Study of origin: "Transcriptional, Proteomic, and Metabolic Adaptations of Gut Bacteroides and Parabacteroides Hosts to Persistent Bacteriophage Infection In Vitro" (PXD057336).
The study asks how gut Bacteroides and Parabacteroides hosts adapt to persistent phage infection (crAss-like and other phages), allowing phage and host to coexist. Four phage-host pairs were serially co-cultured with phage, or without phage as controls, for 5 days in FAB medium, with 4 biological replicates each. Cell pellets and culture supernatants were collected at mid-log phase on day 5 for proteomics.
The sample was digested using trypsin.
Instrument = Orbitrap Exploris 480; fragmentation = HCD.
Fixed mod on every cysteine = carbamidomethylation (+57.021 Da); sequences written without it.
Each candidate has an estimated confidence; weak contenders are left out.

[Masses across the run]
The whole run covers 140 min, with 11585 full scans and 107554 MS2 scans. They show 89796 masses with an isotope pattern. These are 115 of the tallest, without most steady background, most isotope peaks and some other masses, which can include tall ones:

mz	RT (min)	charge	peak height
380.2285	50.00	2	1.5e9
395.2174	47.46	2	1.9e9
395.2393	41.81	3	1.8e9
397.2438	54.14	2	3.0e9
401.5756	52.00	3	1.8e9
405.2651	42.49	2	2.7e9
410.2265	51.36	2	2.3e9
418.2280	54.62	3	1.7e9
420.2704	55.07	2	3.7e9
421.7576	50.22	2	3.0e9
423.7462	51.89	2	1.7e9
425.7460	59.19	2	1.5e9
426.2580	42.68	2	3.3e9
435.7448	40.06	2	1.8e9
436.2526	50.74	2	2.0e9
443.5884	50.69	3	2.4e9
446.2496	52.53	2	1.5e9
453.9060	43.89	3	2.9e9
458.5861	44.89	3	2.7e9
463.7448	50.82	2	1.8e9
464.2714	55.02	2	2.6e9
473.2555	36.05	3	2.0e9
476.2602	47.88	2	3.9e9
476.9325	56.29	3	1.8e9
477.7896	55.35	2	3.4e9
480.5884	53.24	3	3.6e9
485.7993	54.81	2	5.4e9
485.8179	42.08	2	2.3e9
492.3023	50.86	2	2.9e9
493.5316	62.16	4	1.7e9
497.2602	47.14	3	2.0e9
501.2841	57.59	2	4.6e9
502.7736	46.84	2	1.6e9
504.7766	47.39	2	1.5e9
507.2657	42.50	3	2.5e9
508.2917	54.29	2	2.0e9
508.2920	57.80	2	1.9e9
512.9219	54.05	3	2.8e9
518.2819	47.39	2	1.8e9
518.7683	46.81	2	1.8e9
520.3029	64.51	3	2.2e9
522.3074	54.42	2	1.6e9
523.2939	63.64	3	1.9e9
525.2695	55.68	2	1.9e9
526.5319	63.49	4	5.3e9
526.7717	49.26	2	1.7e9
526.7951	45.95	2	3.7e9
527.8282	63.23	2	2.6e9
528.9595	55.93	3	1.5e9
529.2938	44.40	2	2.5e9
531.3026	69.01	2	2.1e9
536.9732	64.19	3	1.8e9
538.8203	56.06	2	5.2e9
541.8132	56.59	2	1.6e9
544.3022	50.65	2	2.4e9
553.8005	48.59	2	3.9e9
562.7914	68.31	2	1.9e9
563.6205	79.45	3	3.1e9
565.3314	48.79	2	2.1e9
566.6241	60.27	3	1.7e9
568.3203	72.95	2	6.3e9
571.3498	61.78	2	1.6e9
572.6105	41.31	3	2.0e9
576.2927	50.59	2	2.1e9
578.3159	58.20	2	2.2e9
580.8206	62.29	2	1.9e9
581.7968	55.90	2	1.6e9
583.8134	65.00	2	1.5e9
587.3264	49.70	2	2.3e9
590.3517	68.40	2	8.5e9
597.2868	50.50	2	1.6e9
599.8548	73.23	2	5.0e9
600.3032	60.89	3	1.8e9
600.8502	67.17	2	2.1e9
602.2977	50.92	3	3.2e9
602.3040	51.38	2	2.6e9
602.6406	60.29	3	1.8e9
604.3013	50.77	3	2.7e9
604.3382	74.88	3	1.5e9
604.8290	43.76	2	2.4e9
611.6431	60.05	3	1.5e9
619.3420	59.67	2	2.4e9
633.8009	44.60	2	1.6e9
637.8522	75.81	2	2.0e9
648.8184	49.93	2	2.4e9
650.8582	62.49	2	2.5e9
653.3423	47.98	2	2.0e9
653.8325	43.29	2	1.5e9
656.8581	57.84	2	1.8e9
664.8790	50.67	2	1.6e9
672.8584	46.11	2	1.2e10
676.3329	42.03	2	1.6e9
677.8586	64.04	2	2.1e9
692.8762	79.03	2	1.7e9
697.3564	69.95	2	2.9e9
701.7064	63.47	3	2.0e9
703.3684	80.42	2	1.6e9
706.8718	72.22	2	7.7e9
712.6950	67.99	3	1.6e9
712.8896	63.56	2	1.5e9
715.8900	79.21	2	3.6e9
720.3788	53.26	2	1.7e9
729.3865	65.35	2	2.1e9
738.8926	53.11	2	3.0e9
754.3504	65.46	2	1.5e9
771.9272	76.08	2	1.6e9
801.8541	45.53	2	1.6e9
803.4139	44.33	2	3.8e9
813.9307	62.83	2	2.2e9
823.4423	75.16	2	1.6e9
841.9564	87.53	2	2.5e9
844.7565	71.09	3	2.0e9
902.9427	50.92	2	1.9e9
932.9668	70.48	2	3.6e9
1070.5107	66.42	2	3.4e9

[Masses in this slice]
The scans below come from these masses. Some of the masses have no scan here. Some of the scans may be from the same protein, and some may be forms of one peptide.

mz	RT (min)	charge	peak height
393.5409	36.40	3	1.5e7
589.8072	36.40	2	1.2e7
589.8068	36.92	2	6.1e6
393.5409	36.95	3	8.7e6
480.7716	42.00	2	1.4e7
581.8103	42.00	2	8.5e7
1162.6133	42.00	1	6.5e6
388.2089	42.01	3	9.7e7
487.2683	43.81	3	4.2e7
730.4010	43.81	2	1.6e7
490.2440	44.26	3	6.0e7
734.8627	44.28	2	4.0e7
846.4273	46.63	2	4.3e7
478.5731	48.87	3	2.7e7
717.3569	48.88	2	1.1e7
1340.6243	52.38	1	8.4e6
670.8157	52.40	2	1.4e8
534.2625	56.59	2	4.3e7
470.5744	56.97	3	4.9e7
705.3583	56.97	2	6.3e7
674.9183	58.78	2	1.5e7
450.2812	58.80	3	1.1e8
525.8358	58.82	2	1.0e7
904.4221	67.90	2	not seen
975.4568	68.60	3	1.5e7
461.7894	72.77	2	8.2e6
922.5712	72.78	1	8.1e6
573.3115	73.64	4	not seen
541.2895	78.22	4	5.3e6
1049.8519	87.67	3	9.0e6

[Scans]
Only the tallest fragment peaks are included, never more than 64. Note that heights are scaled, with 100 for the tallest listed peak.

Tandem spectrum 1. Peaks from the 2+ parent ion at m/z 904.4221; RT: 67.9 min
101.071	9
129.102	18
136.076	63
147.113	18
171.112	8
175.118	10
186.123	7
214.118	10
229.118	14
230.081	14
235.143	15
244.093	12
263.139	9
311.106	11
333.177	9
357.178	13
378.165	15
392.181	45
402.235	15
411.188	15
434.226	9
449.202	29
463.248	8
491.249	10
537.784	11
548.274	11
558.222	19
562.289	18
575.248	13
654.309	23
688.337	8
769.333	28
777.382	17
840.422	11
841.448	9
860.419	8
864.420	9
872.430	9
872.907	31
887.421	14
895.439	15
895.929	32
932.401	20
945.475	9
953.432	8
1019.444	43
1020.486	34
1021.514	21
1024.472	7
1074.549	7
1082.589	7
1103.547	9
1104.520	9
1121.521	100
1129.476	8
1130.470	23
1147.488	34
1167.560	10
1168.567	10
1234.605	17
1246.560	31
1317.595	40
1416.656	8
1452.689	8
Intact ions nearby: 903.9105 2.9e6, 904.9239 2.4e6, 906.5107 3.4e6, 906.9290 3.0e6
Peak assignments: imm(Q) at 101.071, y1-H2O at 129.102, imm(Y) at 136.076, y1 at 147.113, int. VA at 171.112, b2 at 229.118, int. YV-CO at 235.143, int. YV at 263.139, y3 at 333.177, int. DYV at 378.165, b3 at 392.181, y4 at 434.226, int. DYVA at 449.202, b4 at 491.249, b5 at 562.289, y6 at 654.309, y7 at 769.333, y8 at 932.401, y9 at 1019.444, y10-H2O at 1129.476, y10-NH3 at 1130.470, y10 at 1147.488, y11 at 1246.560, y12 at 1317.595, y13 at 1416.656
Top candidate: IDYVAVQSYN(+0.98)GYTGEK (high)
Protein: Isoleucine--tRNA ligase (ileS, A0A6N2TT18, Bacteroides intestinalis)

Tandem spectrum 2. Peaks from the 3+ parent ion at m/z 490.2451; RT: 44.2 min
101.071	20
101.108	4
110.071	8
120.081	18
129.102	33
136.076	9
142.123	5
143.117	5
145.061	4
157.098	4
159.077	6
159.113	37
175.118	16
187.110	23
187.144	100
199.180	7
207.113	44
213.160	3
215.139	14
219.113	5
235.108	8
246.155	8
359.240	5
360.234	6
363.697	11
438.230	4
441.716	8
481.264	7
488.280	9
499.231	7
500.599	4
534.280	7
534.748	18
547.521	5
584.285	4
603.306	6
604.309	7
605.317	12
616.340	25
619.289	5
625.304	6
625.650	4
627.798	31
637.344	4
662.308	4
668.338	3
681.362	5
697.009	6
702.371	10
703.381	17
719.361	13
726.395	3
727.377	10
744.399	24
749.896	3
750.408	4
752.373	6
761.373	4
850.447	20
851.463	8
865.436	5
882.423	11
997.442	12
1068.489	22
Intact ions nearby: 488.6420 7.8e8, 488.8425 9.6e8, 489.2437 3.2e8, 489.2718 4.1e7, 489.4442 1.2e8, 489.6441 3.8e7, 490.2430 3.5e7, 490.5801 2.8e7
Peak assignments: imm(K) at 101.108, y1-H2O at 129.102, imm(Y) at 136.076, a2 at 187.144, b2 at 215.139, y7++ at 441.716, y8++ at 499.231, y4 at 534.280, y9++ at 534.748, y10++ at 584.285, y5 at 605.317, y11-NH3++ at 619.289, y11++ at 627.798, y6 at 719.361, y7 at 882.423, y8 at 997.442, y9 at 1068.489
Top candidate: TISVADYNAACRK (high)
Protein: Isoleucine--tRNA ligase (ileS, A0A6N2TT18, Bacteroides intestinalis)

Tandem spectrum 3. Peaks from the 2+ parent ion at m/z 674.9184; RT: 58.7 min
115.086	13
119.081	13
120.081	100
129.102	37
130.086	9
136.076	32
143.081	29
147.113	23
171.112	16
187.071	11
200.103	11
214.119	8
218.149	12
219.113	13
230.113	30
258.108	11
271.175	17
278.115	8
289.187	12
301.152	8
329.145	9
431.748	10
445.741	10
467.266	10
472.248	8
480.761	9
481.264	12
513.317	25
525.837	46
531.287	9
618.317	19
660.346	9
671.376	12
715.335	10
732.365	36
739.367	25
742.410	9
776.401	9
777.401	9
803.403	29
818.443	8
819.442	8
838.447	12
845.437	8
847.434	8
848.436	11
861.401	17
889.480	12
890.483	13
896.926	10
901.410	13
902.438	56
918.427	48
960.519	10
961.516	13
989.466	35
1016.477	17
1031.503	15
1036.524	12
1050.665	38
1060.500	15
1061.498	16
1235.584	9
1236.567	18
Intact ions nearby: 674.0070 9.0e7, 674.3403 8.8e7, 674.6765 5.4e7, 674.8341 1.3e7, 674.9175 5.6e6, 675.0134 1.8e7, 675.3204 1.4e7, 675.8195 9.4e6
Peak assignments: a2 at 115.086, y1-H2O at 129.102, y1-NH3 at 130.086, b2 at 143.081, y1 at 147.113, b3 at 200.103, y9++ at 525.837, y9 at 1050.665
Top candidate: AAGVPPLQLINKK (fairly high)
Protein: Isoleucine--tRNA ligase (ileS, A0A6N2TT18, Bacteroides intestinalis)
Apparently also in the isolation window: IDKNSIFAAAADANSNQAAK, charge 3, m/z 674.01; its peaks: y2 at 218.149, y3 at 289.187, y5 at 531.287, y6 at 618.317, b6 at 671.376, y7 at 732.365, y8 at 803.403, b7 at 818.443, b8 at 889.480, y9 at 918.427, b9 at 960.519, y10 at 989.466, y11 at 1060.500

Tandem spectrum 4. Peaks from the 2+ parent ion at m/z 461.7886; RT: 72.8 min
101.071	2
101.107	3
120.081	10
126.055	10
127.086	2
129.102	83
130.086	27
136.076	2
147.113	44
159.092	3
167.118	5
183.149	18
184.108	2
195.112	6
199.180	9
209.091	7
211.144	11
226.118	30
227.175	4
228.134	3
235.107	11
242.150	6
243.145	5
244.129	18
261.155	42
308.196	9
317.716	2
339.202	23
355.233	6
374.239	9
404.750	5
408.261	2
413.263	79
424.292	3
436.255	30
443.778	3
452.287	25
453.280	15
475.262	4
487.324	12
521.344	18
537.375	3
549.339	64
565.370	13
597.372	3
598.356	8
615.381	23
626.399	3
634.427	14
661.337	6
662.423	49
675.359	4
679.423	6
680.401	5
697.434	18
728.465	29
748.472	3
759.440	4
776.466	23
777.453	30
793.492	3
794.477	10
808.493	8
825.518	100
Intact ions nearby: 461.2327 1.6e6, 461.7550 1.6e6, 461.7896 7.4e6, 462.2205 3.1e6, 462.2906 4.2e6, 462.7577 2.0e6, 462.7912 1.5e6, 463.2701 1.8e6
Peak assignments: imm(Q) at 101.071, imm(K) at 101.107, y1-H2O at 129.102, y1-NH3 at 130.086, y1 at 147.113, a2 at 167.118, int. PL-CO at 183.149, b2 at 195.112, int. LI-CO at 199.180, int. PL at 211.144, int. LI at 227.175, int. IN at 228.134, int. LQ at 242.150, y2-H2O at 243.145, y2-NH3 at 244.129, y2 at 261.155, b3 at 308.196, int. PLQ at 339.202, int. LQL at 355.233, y3 at 374.239, y7-NH3++ at 404.750, a4 at 408.261, y7++ at 413.263, b4 at 436.255, int. PLQL at 452.287, precursor-NH3++ at 453.280, y4 at 487.324, a5 at 521.344, b5 at 549.339, int. PLQLI at 565.370, y5-NH3 at 598.356, y5 at 615.381, a6 at 634.427, b6 at 662.423, y6 at 728.465, a7 at 748.472, b7-NH3 at 759.440, b7 at 776.466, y7-NH3 at 808.493, y7 at 825.518
Top candidate: PPLQLINK (high)
Protein: Isoleucine--tRNA ligase (ileS, A0A6N2TT18, Bacteroides intestinalis)

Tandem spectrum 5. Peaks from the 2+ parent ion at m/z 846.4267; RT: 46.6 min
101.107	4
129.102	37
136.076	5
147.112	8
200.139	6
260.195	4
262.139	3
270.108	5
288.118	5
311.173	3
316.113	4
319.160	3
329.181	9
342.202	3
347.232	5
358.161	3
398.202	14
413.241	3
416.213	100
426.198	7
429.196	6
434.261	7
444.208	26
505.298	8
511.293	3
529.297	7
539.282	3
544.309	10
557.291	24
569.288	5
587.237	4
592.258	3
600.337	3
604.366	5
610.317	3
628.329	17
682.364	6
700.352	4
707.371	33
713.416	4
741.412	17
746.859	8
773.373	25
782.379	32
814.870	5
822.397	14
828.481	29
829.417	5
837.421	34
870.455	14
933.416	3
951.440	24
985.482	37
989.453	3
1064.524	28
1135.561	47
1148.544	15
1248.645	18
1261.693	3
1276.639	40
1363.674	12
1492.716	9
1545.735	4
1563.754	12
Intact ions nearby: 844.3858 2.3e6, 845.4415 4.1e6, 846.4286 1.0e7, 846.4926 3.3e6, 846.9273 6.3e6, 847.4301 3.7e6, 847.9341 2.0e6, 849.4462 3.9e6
Peak assignments: a1 at 101.107, y1-H2O at 129.102, imm(Y) at 136.076, y1 at 147.112, b2 at 200.139, y2 at 262.139, int. PGD at 270.108, b3-H2O at 311.173, int. AED at 316.113, y3 at 319.160, b3 at 329.181, int. EDI at 358.161, y4-H2O at 398.202, int. DIAL at 413.241, y4 at 416.213, b4-H2O at 426.198, int. AEDI at 429.196, b4 at 444.208, a5 at 529.297, b5-H2O at 539.282, y5 at 544.309, b5 at 557.291, a6 at 600.337, b6-H2O at 610.317, b6 at 628.329, y6 at 707.371, a7 at 713.416, b7 at 741.412, y13++ at 746.859, b14++ at 773.373, y14++ at 782.379, y7 at 822.397, precursor-H2O++ at 837.421, b8 at 870.455, y8 at 951.440, b9 at 985.482, y9 at 1064.524, y10 at 1135.561, b10 at 1148.544, y11 at 1248.645, b11 at 1276.639, y12 at 1363.674, y13 at 1492.716, b14 at 1545.735, y14 at 1563.754
Top candidate: KAEDIALEDYKPGDK (high)
Protein: Isoleucine--tRNA ligase (ileS, A0A6N2TT18, Bacteroides intestinalis)

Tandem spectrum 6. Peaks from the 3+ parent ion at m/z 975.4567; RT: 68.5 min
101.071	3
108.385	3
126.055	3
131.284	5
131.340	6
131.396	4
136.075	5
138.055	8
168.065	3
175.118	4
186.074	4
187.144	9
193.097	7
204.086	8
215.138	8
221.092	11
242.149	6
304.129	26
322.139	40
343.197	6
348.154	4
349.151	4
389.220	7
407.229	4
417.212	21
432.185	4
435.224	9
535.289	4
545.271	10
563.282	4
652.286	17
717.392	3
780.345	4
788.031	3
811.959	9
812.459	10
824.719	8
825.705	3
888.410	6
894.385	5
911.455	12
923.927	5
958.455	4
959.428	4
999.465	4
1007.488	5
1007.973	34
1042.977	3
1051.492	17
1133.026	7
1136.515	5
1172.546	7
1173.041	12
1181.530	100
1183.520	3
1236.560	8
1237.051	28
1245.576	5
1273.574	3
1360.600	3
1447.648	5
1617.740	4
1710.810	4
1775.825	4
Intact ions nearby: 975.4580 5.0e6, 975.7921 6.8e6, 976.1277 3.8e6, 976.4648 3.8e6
Peak assignments: imm(Q) at 101.071, imm(Y) at 136.075, y1 at 175.118, int. TI-CO at 187.144, a2 at 193.097, int. TI at 215.138, b2 at 221.092, int. IQ at 242.149, b3-H2O at 304.129, b3 at 322.139, int. TIQ at 343.197, int. PYS at 348.154, a4 at 407.229, b4-H2O at 417.212, b4 at 435.224, a5 at 535.289, b5-H2O at 545.271, b5 at 563.282, y5 at 652.286, y6 at 780.345, y16++ at 888.410, y7 at 894.385, y17++ at 923.927, y19-NH3++ at 999.465, b9 at 1007.488, y19++ at 1007.973, y20-NH3++ at 1042.977, y20++ at 1051.492, y21++ at 1133.026, y9 at 1136.515, y22-H2O++ at 1172.546, y22-NH3++ at 1173.041, y23-H2O++ at 1236.560, y23-NH3++ at 1237.051, y23++ at 1245.576, y10 at 1273.574, y11 at 1360.600, y12 at 1447.648, y14 at 1617.740, y16 at 1775.825
Top candidate: GYTIQPYSPAAGTGLSSHELNQPGCYR (high)
Protein: Isoleucine--tRNA ligase (ileS, A0A6N2TT18, Bacteroides intestinalis)

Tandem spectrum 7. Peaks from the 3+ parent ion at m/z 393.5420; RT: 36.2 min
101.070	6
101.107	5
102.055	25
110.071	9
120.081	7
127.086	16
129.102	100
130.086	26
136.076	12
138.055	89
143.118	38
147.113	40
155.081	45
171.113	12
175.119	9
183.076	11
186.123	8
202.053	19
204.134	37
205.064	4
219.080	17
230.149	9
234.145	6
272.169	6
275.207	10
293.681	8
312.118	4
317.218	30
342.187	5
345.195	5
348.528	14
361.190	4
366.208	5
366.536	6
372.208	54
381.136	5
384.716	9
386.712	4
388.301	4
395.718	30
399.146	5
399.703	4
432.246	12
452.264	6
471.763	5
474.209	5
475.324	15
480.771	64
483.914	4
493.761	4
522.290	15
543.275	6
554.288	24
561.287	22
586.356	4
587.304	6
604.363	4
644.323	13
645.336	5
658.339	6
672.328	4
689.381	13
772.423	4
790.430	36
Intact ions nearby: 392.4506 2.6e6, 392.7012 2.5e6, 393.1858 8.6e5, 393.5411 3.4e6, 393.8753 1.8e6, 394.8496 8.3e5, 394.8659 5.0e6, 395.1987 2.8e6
Peak assignments: imm(K) at 101.107, imm(E) at 102.055, y1-H2O at 129.102, y1-NH3 at 130.086, y1 at 147.113, b2-CH4SO at 155.081, y2-H2O at 186.123, y2 at 204.134, b2 at 219.080, y3 at 317.218, y6++ at 345.195, precursor-CH4SO+++ at 372.208, y7-H2O++ at 386.712, y7++ at 395.718, y4 at 432.246, y8++ at 452.264, y9-H2O++ at 471.763, y9++ at 480.771, y10-CH4SO++ at 522.290, y5-H2O at 543.275, y10++ at 554.288, y5 at 561.287, y6 at 689.381, y7-H2O at 772.423, y7 at 790.430
Top candidate: AM(+15.99)GITKEDIGK (high)
Protein: Isoleucine--tRNA ligase (ileS, A0A6N2TT18, Bacteroides intestinalis)

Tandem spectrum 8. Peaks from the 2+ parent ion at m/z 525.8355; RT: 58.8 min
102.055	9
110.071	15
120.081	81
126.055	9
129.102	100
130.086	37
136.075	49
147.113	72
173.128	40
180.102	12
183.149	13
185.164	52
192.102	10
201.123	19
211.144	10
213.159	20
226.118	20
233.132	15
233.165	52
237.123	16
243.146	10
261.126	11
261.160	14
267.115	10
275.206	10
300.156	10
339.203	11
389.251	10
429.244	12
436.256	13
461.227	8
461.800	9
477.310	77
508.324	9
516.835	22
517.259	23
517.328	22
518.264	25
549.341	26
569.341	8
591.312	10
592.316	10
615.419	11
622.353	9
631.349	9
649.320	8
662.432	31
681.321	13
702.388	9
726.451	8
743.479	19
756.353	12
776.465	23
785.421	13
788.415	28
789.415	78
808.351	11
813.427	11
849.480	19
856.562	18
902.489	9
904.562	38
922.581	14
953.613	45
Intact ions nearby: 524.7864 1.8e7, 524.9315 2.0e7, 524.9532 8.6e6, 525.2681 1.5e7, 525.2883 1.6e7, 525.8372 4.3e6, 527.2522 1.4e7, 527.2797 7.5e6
Compared with scan 4, the neutral mass is about 128.09 Da heavier. Recurring here: that scan's b4, b5, b6, b7 and y1. Shifted by that mass: scan 4's y2 to 389.251 (y3 here), y4 to 615.419 (y5 here), y5 to 743.479 (y6 here), y6 to 856.562 (y7 here), y7 to 953.613 (y8 here).
Peak assignments: y1-H2O at 129.102, y1-NH3 at 130.086, y1 at 147.113, y2 at 275.206, int. PLQ at 339.203, y3 at 389.251, b4 at 436.256, y8++ at 477.310, precursor-H2O++ at 516.835, precursor-NH3++ at 517.328, b5 at 549.341, y5 at 615.419, b6 at 662.432, y6-NH3 at 726.451, y6 at 743.479, b7 at 776.465, y7 at 856.562, b8 at 904.562, y8 at 953.613
Top candidate: PPLQLINKK (high)
Protein: Isoleucine--tRNA ligase (ileS, A0A6N2TT18, Bacteroides intestinalis)

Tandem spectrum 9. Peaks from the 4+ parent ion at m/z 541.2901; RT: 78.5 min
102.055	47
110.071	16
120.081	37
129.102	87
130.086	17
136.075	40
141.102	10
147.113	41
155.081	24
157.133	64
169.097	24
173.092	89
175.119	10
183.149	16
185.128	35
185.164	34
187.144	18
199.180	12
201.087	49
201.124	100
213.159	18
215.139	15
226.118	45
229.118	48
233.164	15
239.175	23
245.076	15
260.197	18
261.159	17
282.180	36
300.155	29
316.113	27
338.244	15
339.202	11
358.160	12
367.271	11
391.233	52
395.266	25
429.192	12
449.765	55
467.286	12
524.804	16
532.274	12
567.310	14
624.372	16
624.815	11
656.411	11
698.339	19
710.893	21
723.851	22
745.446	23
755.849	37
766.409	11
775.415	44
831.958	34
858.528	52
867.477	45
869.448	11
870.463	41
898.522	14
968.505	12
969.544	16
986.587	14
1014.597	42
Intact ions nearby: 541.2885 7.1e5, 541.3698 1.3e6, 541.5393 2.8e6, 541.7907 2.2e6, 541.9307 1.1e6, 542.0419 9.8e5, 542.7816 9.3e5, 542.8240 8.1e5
Peak assignments: imm(E) at 102.055, imm(F) at 120.081, y1-H2O at 129.102, y1-NH3 at 130.086, imm(Y) at 136.075, y1 at 147.113, a2 at 173.092, b2 at 201.087, int. DIA at 300.155, b3 at 316.113, int. EDI at 358.160, y3 at 391.233, int. PGDKLI at 624.372, y12++ at 710.893, y13-H2O++ at 766.409, y13++ at 775.415, y14++ at 831.958, y15++ at 867.477, y9 at 1014.597
Top candidate: AEDIALEDYKPGDKLIPFK (high)
Protein: Isoleucine--tRNA ligase (ileS, A0A6N2TT18, Bacteroides intestinalis)

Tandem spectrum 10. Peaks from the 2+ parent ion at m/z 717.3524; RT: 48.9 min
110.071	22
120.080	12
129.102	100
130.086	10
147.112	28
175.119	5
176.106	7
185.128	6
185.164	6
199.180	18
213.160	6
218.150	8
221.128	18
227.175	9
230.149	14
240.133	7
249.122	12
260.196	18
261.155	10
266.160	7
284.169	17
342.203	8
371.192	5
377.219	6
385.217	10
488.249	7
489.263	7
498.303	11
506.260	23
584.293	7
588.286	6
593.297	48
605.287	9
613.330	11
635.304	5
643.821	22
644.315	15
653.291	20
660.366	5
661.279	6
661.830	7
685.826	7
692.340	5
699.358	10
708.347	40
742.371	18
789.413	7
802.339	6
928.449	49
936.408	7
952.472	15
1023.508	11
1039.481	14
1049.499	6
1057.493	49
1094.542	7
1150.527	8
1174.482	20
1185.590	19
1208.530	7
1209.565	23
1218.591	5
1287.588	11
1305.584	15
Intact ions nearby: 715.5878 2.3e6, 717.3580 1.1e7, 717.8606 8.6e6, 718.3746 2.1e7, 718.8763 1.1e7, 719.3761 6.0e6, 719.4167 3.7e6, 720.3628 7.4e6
Peak assignments: imm(H) at 110.071, imm(F) at 120.080, y1-H2O at 129.102, y1-NH3 at 130.086, y1 at 147.112, a2 at 221.128, int. TK at 230.149, b2 at 249.122, y2-H2O at 266.160, y2 at 284.169, b3 at 377.219, y3 at 385.217, b4-H2O at 488.249, y4 at 498.303, b4 at 506.260, y9-H2O++ at 584.293, y9++ at 593.297, y5 at 613.330, b10-H2O++ at 635.304, y10++ at 643.821, b5 at 692.340, precursor-H2O++ at 708.347, y6 at 742.371, y7 at 928.449, b7 at 936.408, y8-H2O at 1039.481, b8 at 1049.499, y8 at 1057.493, b9 at 1150.527, y9 at 1185.590, b10 at 1287.588
Top candidate: FTKEWEDLTHK (high)
Protein: Isoleucine--tRNA ligase (ileS, A0A6N2TT18, Bacteroides intestinalis)

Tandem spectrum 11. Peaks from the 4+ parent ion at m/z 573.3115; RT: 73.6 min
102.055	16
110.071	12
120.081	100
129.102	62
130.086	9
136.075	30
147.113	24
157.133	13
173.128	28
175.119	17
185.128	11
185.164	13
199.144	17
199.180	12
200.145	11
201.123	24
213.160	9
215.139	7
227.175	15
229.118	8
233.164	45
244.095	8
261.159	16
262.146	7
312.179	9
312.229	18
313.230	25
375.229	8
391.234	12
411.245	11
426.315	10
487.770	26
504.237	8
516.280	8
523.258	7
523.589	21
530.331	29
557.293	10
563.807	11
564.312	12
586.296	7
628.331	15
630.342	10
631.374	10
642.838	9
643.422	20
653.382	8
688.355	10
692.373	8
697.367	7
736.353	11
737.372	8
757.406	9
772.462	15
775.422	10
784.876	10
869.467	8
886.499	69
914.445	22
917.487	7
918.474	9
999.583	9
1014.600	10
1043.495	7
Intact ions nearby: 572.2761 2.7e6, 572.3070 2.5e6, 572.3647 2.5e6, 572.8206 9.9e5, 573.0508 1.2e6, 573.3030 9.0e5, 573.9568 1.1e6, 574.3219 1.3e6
Against scan 9, the neutral mass is about 128.09 Da heavier. Shared peaks include that scan's y1, y3, y9 and y13++.
Peak assignments: imm(E) at 102.055, imm(F) at 120.081, y1-H2O at 129.102, y1-NH3 at 130.086, imm(Y) at 136.075, y1 at 147.113, y3 at 391.234, b5 at 557.293, b6 at 628.331, y11++ at 653.382, y13++ at 775.422, y9 at 1014.600
Top candidate: KAEDIALEDYKPGDKLIPFK (fairly high)
Protein: Isoleucine--tRNA ligase (ileS, A0A6N2TT18, Bacteroides intestinalis)
Apparently also in the isolation window: FLNEIGGGIVK, charge 2, m/z 573.83; its peaks: b2 at 261.159, y6 at 530.331, y8 at 772.462, y9 at 886.499, y10 at 999.583

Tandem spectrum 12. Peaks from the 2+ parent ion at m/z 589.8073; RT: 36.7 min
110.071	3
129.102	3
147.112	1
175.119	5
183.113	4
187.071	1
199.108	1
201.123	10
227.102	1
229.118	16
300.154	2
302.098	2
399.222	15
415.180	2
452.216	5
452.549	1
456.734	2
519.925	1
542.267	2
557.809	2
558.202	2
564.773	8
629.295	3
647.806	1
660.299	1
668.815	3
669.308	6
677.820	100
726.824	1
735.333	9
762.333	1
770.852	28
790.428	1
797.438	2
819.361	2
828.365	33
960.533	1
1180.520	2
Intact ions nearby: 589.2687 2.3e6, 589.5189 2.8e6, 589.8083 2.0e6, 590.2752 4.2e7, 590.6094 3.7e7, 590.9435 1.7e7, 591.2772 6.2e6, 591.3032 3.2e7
Peak assignments: y1-H2O at 129.102, y1 at 147.112, precursor-CH4SO++ at 557.809, y7 at 790.428, y9 at 960.533
Top candidate: AM(+15.99)GITKEDIGK (fairly high)
Protein: Isoleucine--tRNA ligase (ileS, A0A6N2TT18, Bacteroides intestinalis)
Apparently also in the isolation window: IDADPESEDVRHTER, charge 3, m/z 590.27; its peaks: y1 at 175.119, b2 at 229.118, b3 at 300.154, b4 at 415.180, y4 at 542.267, y6 at 797.438

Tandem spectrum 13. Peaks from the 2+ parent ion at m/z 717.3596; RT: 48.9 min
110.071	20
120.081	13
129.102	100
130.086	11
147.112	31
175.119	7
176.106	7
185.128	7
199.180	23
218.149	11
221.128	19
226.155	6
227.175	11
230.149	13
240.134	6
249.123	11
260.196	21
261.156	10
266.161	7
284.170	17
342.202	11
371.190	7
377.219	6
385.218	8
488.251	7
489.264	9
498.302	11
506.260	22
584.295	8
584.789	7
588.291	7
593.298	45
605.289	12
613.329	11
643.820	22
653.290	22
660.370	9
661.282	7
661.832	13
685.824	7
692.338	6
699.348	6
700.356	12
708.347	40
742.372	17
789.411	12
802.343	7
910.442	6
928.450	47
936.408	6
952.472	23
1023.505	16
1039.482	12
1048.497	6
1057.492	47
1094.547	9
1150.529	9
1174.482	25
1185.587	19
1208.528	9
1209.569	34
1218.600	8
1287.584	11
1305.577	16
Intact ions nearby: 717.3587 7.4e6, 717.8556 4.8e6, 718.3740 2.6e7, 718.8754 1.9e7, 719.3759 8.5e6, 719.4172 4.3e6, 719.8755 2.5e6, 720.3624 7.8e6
Same precursor as scan 10 and at about the same time. Recurring here: scan 10's y4, y5, y6, y7, y8, y9, y9++ and y10++.
Peak assignments: imm(H) at 110.071, imm(F) at 120.081, y1-H2O at 129.102, y1-NH3 at 130.086, y1 at 147.112, a2 at 221.128, int. TK at 230.149, b2 at 249.123, y2-H2O at 266.161, y2 at 284.170, b3 at 377.219, y3 at 385.218, b4-H2O at 488.251, y4 at 498.302, b4 at 506.260, y9-H2O++ at 584.295, y9-NH3++ at 584.789, y9++ at 593.298, y5 at 613.329, y10++ at 643.820, b5 at 692.338, precursor-H2O++ at 708.347, y6 at 742.372, y7-H2O at 910.442, y7 at 928.450, b7 at 936.408, y8-H2O at 1039.482, y8 at 1057.492, b9 at 1150.529, y9 at 1185.587
Top candidate: FTKEWEDLTHK (high)
Protein: Isoleucine--tRNA ligase (ileS, A0A6N2TT18, Bacteroides intestinalis)

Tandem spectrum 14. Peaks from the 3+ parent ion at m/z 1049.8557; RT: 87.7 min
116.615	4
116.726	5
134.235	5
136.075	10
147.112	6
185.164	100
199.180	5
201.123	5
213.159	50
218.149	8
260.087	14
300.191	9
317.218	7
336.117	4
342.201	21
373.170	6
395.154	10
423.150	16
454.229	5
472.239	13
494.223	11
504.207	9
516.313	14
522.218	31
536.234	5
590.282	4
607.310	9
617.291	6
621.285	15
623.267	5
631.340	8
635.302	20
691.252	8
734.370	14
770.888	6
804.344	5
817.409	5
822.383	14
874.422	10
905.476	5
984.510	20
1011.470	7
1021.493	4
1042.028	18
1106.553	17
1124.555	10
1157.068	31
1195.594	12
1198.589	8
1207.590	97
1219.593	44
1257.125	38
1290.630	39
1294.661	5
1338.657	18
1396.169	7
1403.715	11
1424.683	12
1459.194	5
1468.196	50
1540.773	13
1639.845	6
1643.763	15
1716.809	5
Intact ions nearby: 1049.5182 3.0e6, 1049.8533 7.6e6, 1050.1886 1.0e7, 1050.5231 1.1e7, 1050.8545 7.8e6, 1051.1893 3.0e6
Peak assignments: imm(Y) at 136.075, y1 at 147.112, a2 at 185.164, y2-NH3 at 201.123, b2 at 213.159, y2 at 218.149, int. SGD at 260.087, b3 at 300.191, y3 at 317.218, int. GDY at 336.117, int. ISGD at 373.170, int. SGDY at 423.150, b5-H2O at 454.229, b5 at 472.239, y5 at 516.313, a6 at 607.310, b6-H2O at 617.291, y6 at 631.340, b6 at 635.302, b7 at 734.370, y15++ at 770.888, y8 at 817.409, y9 at 874.422, y18++ at 905.476, y20++ at 984.510, y10 at 1021.493, y21++ at 1042.028, y22++ at 1106.553, y23++ at 1157.068, y24-H2O++ at 1198.589, y24++ at 1207.590, y12 at 1219.593, y25++ at 1257.125, y13 at 1290.630, y26++ at 1338.657, y27++ at 1396.169, y14 at 1403.715, y28++ at 1424.683, y29-H2O++ at 1459.194, y29++ at 1468.196, y15 at 1540.773, y16 at 1639.845
Top candidate: VISGDYVTTEDGTGIVHIAPTFGADDAQVAK (high)
Protein: Isoleucine--tRNA ligase (ileS, A0A6N2TT18, Bacteroides intestinalis)

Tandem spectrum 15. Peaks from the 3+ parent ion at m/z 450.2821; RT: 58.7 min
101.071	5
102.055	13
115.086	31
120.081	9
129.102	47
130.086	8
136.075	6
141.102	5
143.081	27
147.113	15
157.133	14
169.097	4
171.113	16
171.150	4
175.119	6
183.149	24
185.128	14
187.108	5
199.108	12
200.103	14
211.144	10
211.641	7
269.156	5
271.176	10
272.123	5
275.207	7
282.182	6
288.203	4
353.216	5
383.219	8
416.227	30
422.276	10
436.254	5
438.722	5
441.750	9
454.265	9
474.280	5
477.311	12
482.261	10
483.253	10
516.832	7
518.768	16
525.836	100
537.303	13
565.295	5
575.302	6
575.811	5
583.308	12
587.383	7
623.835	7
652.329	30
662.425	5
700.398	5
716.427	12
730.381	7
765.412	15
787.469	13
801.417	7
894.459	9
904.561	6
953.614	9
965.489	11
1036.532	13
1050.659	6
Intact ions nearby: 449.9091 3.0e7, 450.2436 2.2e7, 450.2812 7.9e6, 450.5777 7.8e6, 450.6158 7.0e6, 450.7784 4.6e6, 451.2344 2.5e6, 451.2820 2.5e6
Same neutral mass as scan 3, at another charge and at about the same time. Recurring here: scan 3's b2, b3, y1, y9 and y9++.
Peak assignments: imm(Q) at 101.071, a2 at 115.086, y1-H2O at 129.102, y1-NH3 at 130.086, b2 at 143.081, y1 at 147.113, b3 at 200.103, y2 at 275.207, int. PPLQ at 436.254, y8++ at 477.311, y9++ at 525.836, int. PPLQLI at 662.425, y8 at 953.614, y9 at 1050.659
Top candidate: AAGVPPLQLINKK (high)
Protein: Isoleucine--tRNA ligase (ileS, A0A6N2TT18, Bacteroides intestinalis)
Apparently also in the isolation window: TPIAAELDDFKK, charge 3, m/z 449.91; its peaks: b2 at 199.108, y3 at 422.276, b5 at 454.265, y4 at 537.303, b6 at 583.308, y5 at 652.329, y6 at 765.412, y7 at 894.459, y8 at 965.489, y9 at 1036.532

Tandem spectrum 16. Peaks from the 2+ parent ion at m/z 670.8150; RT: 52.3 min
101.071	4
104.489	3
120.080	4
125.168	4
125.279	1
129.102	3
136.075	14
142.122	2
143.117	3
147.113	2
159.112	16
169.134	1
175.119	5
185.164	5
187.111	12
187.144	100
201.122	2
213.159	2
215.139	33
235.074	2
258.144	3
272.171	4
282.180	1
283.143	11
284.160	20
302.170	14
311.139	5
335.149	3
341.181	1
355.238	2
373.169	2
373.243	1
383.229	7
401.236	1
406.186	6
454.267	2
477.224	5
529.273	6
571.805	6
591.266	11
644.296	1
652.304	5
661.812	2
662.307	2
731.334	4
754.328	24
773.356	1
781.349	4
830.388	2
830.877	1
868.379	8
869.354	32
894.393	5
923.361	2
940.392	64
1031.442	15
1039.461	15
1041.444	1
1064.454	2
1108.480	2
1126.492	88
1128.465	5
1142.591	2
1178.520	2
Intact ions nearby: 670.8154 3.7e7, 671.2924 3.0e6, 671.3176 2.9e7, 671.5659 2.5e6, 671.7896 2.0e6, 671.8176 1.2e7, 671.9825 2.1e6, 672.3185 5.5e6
Compared with scan 2, the neutral mass is about 128.10 Da lighter. Recurring here: scan 2's b2. Moved by the same mass: that scan's y4 to 406.186 (y3 here), y5 to 477.224 (y4 here), y6 to 591.266 (y5 here), y7 to 754.328 (y6 here), y8 to 869.354 (y7 here).
Peak assignments: imm(Y) at 136.075, y1 at 175.119, a2 at 187.144, int. IS at 201.122, b2 at 215.139, int. SVA at 258.144, b3-H2O at 284.160, b3 at 302.170, y2 at 335.149, int. SVAD at 373.169, a4 at 373.243, b4-H2O at 383.229, b4 at 401.236, y3 at 406.186, b5-H2O at 454.267, y4 at 477.224, y5 at 591.266, precursor-H2O++ at 661.812, precursor-NH3++ at 662.307, y6 at 754.328, y7 at 869.354, y8-NH3 at 923.361, y8 at 940.392, y9 at 1039.461, y10-H2O at 1108.480, y10 at 1126.492
Top candidate: TISVADYNAACR (high)
Protein: Isoleucine--tRNA ligase (ileS, A0A6N2TT18, Bacteroides intestinalis)
Apparently also in the isolation window: VLSM(+15.99)YSDPEQR, charge 2, m/z 670.81; its peaks: b2 at 213.159, y4 at 529.273, y5 at 644.296, y6 at 731.334, y7 at 894.393, y9 at 1128.465

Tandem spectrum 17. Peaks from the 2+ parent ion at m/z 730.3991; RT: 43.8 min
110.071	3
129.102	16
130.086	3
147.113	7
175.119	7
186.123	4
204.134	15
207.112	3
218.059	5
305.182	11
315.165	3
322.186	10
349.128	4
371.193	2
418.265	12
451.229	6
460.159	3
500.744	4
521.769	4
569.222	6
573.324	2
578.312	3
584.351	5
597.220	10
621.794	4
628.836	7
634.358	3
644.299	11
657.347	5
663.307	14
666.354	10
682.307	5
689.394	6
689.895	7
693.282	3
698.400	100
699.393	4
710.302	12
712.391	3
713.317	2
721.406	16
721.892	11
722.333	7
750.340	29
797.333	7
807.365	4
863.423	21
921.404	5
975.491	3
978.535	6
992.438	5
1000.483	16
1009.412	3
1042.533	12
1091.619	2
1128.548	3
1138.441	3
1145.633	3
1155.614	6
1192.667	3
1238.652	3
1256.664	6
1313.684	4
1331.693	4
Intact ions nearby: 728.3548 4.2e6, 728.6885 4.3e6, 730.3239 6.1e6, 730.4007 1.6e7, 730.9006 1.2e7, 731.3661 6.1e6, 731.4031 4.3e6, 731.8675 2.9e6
Peak assignments: y1-H2O at 129.102, y1-NH3 at 130.086, y1 at 147.113, b2 at 186.123, y2 at 204.134, y3 at 305.182, b3 at 315.165, y4 at 418.265, b9++ at 521.769, y10++ at 573.324, b10++ at 578.312, b5 at 584.351, b11++ at 628.836, b12++ at 657.347, y12++ at 666.354, precursor-CH4SO++ at 698.400, precursor-NH3++ at 721.892, b9-CH4SO at 978.535, b9 at 1042.533, b10-CH4SO at 1091.619, y10 at 1145.633, b10 at 1155.614, b11-CH4SO at 1192.667, b11-H2O at 1238.652, b11 at 1256.664, b12 at 1313.684, y12 at 1331.693
Top candidate: KGELRPM(+15.99)VDLTGK (high)
Protein: Isoleucine--tRNA ligase (ileS, A0A6N2TT18, Bacteroides intestinalis)
Apparently also in the isolation window: AYSM(+15.99)ANYPAEGDR, charge 2, m/z 730.81; its peaks: y1 at 175.119, y6 at 644.299, y7 at 807.365, y8 at 921.404, y9 at 992.438

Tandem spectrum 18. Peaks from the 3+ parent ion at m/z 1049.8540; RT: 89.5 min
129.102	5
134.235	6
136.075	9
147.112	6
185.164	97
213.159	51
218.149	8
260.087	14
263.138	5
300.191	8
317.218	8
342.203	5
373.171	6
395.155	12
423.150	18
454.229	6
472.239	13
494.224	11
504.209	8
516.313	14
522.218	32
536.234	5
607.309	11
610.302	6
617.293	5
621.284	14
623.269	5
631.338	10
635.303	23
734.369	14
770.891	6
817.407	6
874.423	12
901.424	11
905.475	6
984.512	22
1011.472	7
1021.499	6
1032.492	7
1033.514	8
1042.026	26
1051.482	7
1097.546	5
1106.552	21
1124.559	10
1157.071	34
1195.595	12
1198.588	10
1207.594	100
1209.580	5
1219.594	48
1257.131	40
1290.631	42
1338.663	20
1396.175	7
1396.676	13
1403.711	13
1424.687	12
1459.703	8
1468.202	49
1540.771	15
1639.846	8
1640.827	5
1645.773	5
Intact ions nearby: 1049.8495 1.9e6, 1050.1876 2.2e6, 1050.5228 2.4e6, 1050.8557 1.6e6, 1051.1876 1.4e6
The same precursor as scan 14, but 2 min later. The peaks in common include that scan's y22++, y23++, y24++, y25++, y26++, y27++, y28++ and y29++.
Peak assignments: y1-H2O at 129.102, imm(Y) at 136.075, y1 at 147.112, a2 at 185.164, b2 at 213.159, y2 at 218.149, int. SGD at 260.087, int. YV at 263.138, b3 at 300.191, y3 at 317.218, int. ISGD at 373.171, int. SGDY at 423.150, b5-H2O at 454.229, b5 at 472.239, y5 at 516.313, a6 at 607.309, y12++ at 610.302, b6-H2O at 617.293, y6 at 631.338, b6 at 635.303, b7 at 734.369, y15++ at 770.891, y8 at 817.407, y9 at 874.423, y18++ at 905.475, y20++ at 984.512, y10 at 1021.499, y21-NH3++ at 1033.514, y21++ at 1042.026, y22-H2O++ at 1097.546, y22++ at 1106.552, y23++ at 1157.071, y24-H2O++ at 1198.588, y24++ at 1207.594, y12 at 1219.594, y25++ at 1257.131, y13 at 1290.631, y26++ at 1338.663, y27++ at 1396.175, y27++ 13C at 1396.676, y14 at 1403.711, y28++ at 1424.687, y29-NH3++ at 1459.703, y29++ at 1468.202, y15 at 1540.771, y16 at 1639.846
Top candidate: VISGDYVTTEDGTGIVHIAPTFGADDAQVAK (high)
Protein: Isoleucine--tRNA ligase (ileS, A0A6N2TT18, Bacteroides intestinalis)

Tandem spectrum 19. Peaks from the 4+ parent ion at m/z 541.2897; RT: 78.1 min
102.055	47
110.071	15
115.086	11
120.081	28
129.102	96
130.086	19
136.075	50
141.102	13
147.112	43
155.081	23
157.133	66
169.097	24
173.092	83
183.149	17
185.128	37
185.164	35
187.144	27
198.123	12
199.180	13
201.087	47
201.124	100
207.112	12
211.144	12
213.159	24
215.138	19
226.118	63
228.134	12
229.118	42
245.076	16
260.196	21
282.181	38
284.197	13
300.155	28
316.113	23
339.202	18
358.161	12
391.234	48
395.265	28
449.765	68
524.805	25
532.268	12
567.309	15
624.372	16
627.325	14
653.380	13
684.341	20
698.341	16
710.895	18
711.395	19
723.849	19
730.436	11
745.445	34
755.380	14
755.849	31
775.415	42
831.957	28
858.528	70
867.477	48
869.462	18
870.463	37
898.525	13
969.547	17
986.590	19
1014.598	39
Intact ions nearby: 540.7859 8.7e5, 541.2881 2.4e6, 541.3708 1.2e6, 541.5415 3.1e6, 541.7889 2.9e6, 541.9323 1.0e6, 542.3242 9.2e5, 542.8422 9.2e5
The same precursor as scan 9 and at about the same time. The peaks in common include scan 9's b3, y1, y3, y9, y12++, y13++, y14++ and y15++.
Peak assignments: imm(E) at 102.055, imm(F) at 120.081, y1-H2O at 129.102, y1-NH3 at 130.086, imm(Y) at 136.075, y1 at 147.112, a2 at 173.092, b2 at 201.087, int. DIA at 300.155, b3 at 316.113, int. EDI at 358.161, y3 at 391.234, int. PGDKLI at 624.372, y11++ at 653.380, y12++ at 710.895, y12++ 13C at 711.395, y13++ at 775.415, y14++ at 831.957, y15++ at 867.477, y9 at 1014.598
Top candidate: AEDIALEDYKPGDKLIPFK (high)
Protein: Isoleucine--tRNA ligase (ileS, A0A6N2TT18, Bacteroides intestinalis)

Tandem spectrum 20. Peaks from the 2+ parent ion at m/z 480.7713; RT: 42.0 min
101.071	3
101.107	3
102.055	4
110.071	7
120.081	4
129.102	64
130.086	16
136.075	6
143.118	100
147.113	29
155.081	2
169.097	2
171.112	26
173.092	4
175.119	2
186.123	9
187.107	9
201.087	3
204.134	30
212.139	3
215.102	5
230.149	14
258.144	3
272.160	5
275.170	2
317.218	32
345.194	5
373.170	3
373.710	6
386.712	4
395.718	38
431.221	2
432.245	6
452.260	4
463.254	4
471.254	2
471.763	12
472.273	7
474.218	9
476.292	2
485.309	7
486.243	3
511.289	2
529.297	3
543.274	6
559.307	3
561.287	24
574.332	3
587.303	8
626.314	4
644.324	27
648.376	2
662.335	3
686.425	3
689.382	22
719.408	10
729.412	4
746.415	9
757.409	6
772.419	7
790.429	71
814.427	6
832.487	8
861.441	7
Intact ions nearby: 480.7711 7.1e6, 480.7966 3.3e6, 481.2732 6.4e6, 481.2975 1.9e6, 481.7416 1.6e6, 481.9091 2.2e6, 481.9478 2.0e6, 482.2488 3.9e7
Relative to scan 7, the neutral mass is about 218.08 Da lighter. Recurring here: scan 7's y3, y4, y5, y6, y6++, y7, y7++ and y8++.
Peak assignments: imm(K) at 101.107, imm(E) at 102.055, y1-H2O at 129.102, y1-NH3 at 130.086, a2 at 143.118, y1 at 147.113, b2 at 171.112, y2-H2O at 186.123, y2-NH3 at 187.107, y2 at 204.134, int. TK-H2O at 212.139, int. TK at 230.149, int. KE at 258.144, b3 at 272.160, y3 at 317.218, y6++ at 345.194, int. KED at 373.170, y7-H2O++ at 386.712, y7++ at 395.718, y4 at 432.245, y8++ at 452.260, precursor-H2O++ at 471.763, int. ITKE at 472.273, int. TKED at 474.218, b5-H2O at 511.289, b5 at 529.297, y5-H2O at 543.274, y5 at 561.287, b6-H2O at 626.314, b6 at 644.324, y6 at 689.382, a7 at 729.412, b7 at 757.409, y7-H2O at 772.419, y7 at 790.429, b8 at 814.427
Top candidate: GITKEDIGK (high)
Protein: Isoleucine--tRNA ligase (ileS, A0A6N2TT18, Bacteroides intestinalis)

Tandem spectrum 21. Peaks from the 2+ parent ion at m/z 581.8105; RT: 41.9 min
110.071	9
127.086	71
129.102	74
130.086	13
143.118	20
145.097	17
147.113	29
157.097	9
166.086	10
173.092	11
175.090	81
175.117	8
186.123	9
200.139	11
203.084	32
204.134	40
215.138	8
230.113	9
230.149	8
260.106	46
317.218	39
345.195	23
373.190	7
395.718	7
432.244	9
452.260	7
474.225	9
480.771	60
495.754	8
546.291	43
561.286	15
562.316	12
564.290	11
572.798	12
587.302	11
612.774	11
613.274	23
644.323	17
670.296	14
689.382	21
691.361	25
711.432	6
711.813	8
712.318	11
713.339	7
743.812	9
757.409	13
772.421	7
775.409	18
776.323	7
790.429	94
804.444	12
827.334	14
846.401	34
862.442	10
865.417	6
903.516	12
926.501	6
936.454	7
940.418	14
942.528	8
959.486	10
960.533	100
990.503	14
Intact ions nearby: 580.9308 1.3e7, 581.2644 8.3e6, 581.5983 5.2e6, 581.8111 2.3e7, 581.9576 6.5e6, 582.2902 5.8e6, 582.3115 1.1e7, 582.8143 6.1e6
Relative to scan 12, the neutral mass is about 15.99 Da lighter. Recurring here: that scan's y1, y7 and y9.
Peak assignments: y1-H2O at 129.102, y1-NH3 at 130.086, y1 at 147.113, a2 at 175.090, y2-H2O at 186.123, b2 at 203.084, y2 at 204.134, int. IT at 215.138, int. TK at 230.149, b3 at 260.106, y3 at 317.218, y6++ at 345.195, b4 at 373.190, y7++ at 395.718, y4 at 432.244, y8++ at 452.260, y9++ at 480.771, y10++ at 546.291, y5 at 561.286, precursor-H2O++ at 572.798, y6 at 689.382, y7-H2O at 772.421, y7 at 790.429, b8 at 846.401, y8 at 903.516, y9-H2O at 942.528, b9 at 959.486, y9 at 960.533
Top candidate: AMGITKEDIGK (high)
Protein: Isoleucine--tRNA ligase (ileS, A0A6N2TT18, Bacteroides intestinalis)
Apparently also in the isolation window: IEGHTECLIESAKEK, charge 3, m/z 581.96; its peaks: y5 at 562.316, y6 at 691.361, y7 at 804.444, b7 at 827.334, b8 at 940.418

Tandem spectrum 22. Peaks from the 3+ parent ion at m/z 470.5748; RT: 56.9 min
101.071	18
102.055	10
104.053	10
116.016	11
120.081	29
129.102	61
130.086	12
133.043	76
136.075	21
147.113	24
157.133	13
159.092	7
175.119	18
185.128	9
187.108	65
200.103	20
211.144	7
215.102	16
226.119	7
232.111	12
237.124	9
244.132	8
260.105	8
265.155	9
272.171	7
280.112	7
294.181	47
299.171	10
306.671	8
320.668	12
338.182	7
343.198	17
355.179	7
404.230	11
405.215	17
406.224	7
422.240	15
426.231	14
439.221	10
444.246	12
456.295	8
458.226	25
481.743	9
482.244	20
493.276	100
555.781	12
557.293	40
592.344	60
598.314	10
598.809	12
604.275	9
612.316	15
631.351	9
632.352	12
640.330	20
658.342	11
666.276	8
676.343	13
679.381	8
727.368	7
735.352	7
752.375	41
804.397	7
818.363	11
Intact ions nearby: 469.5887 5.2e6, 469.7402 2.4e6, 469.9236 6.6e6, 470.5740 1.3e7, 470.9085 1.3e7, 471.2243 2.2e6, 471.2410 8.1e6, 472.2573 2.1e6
Peak assignments: imm(Q) at 101.071, imm(F) at 120.081, y1-H2O at 129.102, y1-NH3 at 130.086, imm(C(cam)) at 133.043, y1 at 147.113, a2 at 187.108, int. AQ at 200.103, b2 at 215.102, int. CV-CO at 232.111, int. CV at 260.105, y2 at 294.181, int. VAQ at 299.171, b6-H2O++ at 320.668, b3 at 343.198, y3-H2O at 404.230, y3-NH3 at 405.215, y3 at 422.240, int. KDVT at 444.246, b4 at 458.226, y4 at 493.276, b5 at 557.293, y5 at 592.344, y10++ at 598.314, b6-H2O at 640.330, b6 at 658.342, y6-NH3 at 735.352, y6 at 752.375, b7 at 818.363
Top candidate: DVKDVTCVAQFK (high)
Protein: Isoleucine--tRNA ligase (ileS, A0A6N2TT18, Bacteroides intestinalis)

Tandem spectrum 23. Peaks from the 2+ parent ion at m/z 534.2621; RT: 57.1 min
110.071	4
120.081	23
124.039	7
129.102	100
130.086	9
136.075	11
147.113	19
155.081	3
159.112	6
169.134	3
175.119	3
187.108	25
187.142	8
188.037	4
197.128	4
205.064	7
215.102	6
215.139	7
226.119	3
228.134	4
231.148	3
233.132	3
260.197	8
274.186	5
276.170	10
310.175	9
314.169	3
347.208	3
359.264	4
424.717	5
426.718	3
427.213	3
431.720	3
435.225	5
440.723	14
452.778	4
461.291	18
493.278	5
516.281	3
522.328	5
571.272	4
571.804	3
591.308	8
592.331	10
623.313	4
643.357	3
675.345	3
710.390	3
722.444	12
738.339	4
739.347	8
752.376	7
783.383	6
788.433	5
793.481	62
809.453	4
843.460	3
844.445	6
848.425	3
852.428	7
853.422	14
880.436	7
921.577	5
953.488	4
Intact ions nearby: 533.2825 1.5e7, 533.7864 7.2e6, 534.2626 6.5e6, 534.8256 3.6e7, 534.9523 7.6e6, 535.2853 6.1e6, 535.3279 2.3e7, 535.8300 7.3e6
Compared with scan 22, this peptide measures about 342.19 Da lighter. The peaks in common include that scan's b2, y1, y4 and y6. Moved by the same mass, divided by the ion's charge: scan 22's y10++ to 427.213 (y7++ here).
Peak assignments: imm(F) at 120.081, y1-H2O at 129.102, y1-NH3 at 130.086, y1 at 147.113, a2 at 187.108, b2 at 215.102, y7++ at 427.213, y4 at 493.278, y6 at 752.376, y7 at 853.422
Top candidate: DVTCVAQFK (high)
Protein: Isoleucine--tRNA ligase (ileS, A0A6N2TT18, Bacteroides intestinalis)
Apparently also in the isolation window: FKASIYVLK, charge 2, m/z 534.83; its peaks: y2 at 260.197, b2 at 276.170, b3 at 347.208, y3 at 359.264, y4 at 522.328, b6 at 710.390, y6 at 722.444, y7 at 793.481, b7 at 809.453, y8 at 921.577

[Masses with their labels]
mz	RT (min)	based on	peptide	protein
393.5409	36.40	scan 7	AM(+15.99)GITKEDIGK	ileS
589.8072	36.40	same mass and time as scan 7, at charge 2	AM(+15.99)GITKEDIGK	ileS
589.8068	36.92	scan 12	AM(+15.99)GITKEDIGK	ileS
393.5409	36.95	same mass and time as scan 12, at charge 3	AM(+15.99)GITKEDIGK	ileS
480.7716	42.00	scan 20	GITKEDIGK	ileS
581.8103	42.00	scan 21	AMGITKEDIGK	ileS
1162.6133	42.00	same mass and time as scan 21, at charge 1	AMGITKEDIGK	ileS
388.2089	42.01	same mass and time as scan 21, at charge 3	AMGITKEDIGK	ileS
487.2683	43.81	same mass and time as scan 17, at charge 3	KGELRPM(+15.99)VDLTGK	ileS
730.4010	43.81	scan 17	KGELRPM(+15.99)VDLTGK	ileS
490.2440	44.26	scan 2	TISVADYNAACRK	ileS
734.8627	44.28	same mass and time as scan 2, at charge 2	TISVADYNAACRK	ileS
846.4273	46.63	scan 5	KAEDIALEDYKPGDK	ileS
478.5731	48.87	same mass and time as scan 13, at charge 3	FTKEWEDLTHK	ileS
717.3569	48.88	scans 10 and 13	FTKEWEDLTHK	ileS
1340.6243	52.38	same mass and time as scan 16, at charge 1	TISVADYNAACR	ileS
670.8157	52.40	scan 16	TISVADYNAACR	ileS
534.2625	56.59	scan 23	DVTCVAQFK	ileS
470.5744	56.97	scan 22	DVKDVTCVAQFK	ileS
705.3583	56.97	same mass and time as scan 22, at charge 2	DVKDVTCVAQFK	ileS
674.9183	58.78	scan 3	AAGVPPLQLINKK	ileS
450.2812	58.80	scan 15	AAGVPPLQLINKK	ileS
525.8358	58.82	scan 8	PPLQLINKK	ileS
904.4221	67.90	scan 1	IDYVAVQSYN(+0.98)GYTGEK	ileS
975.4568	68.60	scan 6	GYTIQPYSPAAGTGLSSHELNQPGCYR	ileS
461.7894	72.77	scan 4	PPLQLINK	ileS
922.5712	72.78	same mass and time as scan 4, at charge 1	PPLQLINK	ileS
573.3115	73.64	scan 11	KAEDIALEDYKPGDKLIPFK	ileS
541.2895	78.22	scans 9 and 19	AEDIALEDYKPGDKLIPFK	ileS
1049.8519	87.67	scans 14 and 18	VISGDYVTTEDGTGIVHIAPTFGADDAQVAK	ileS

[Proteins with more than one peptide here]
- Scans 1, 2, 3, 4, 5, 6, 7, 8, 9, 10, 11, 12, 13, 14, 15, 16, 17, 18, 19, 20, 21, 22 and 23: 17 peptides of Isoleucine--tRNA ligase (ileS, A0A6N2TT18, Bacteroides intestinalis). These scans cover residues 101-124, 129-139, 177-215, 253-268, 285-304 and 335-390 of its 1141 residues.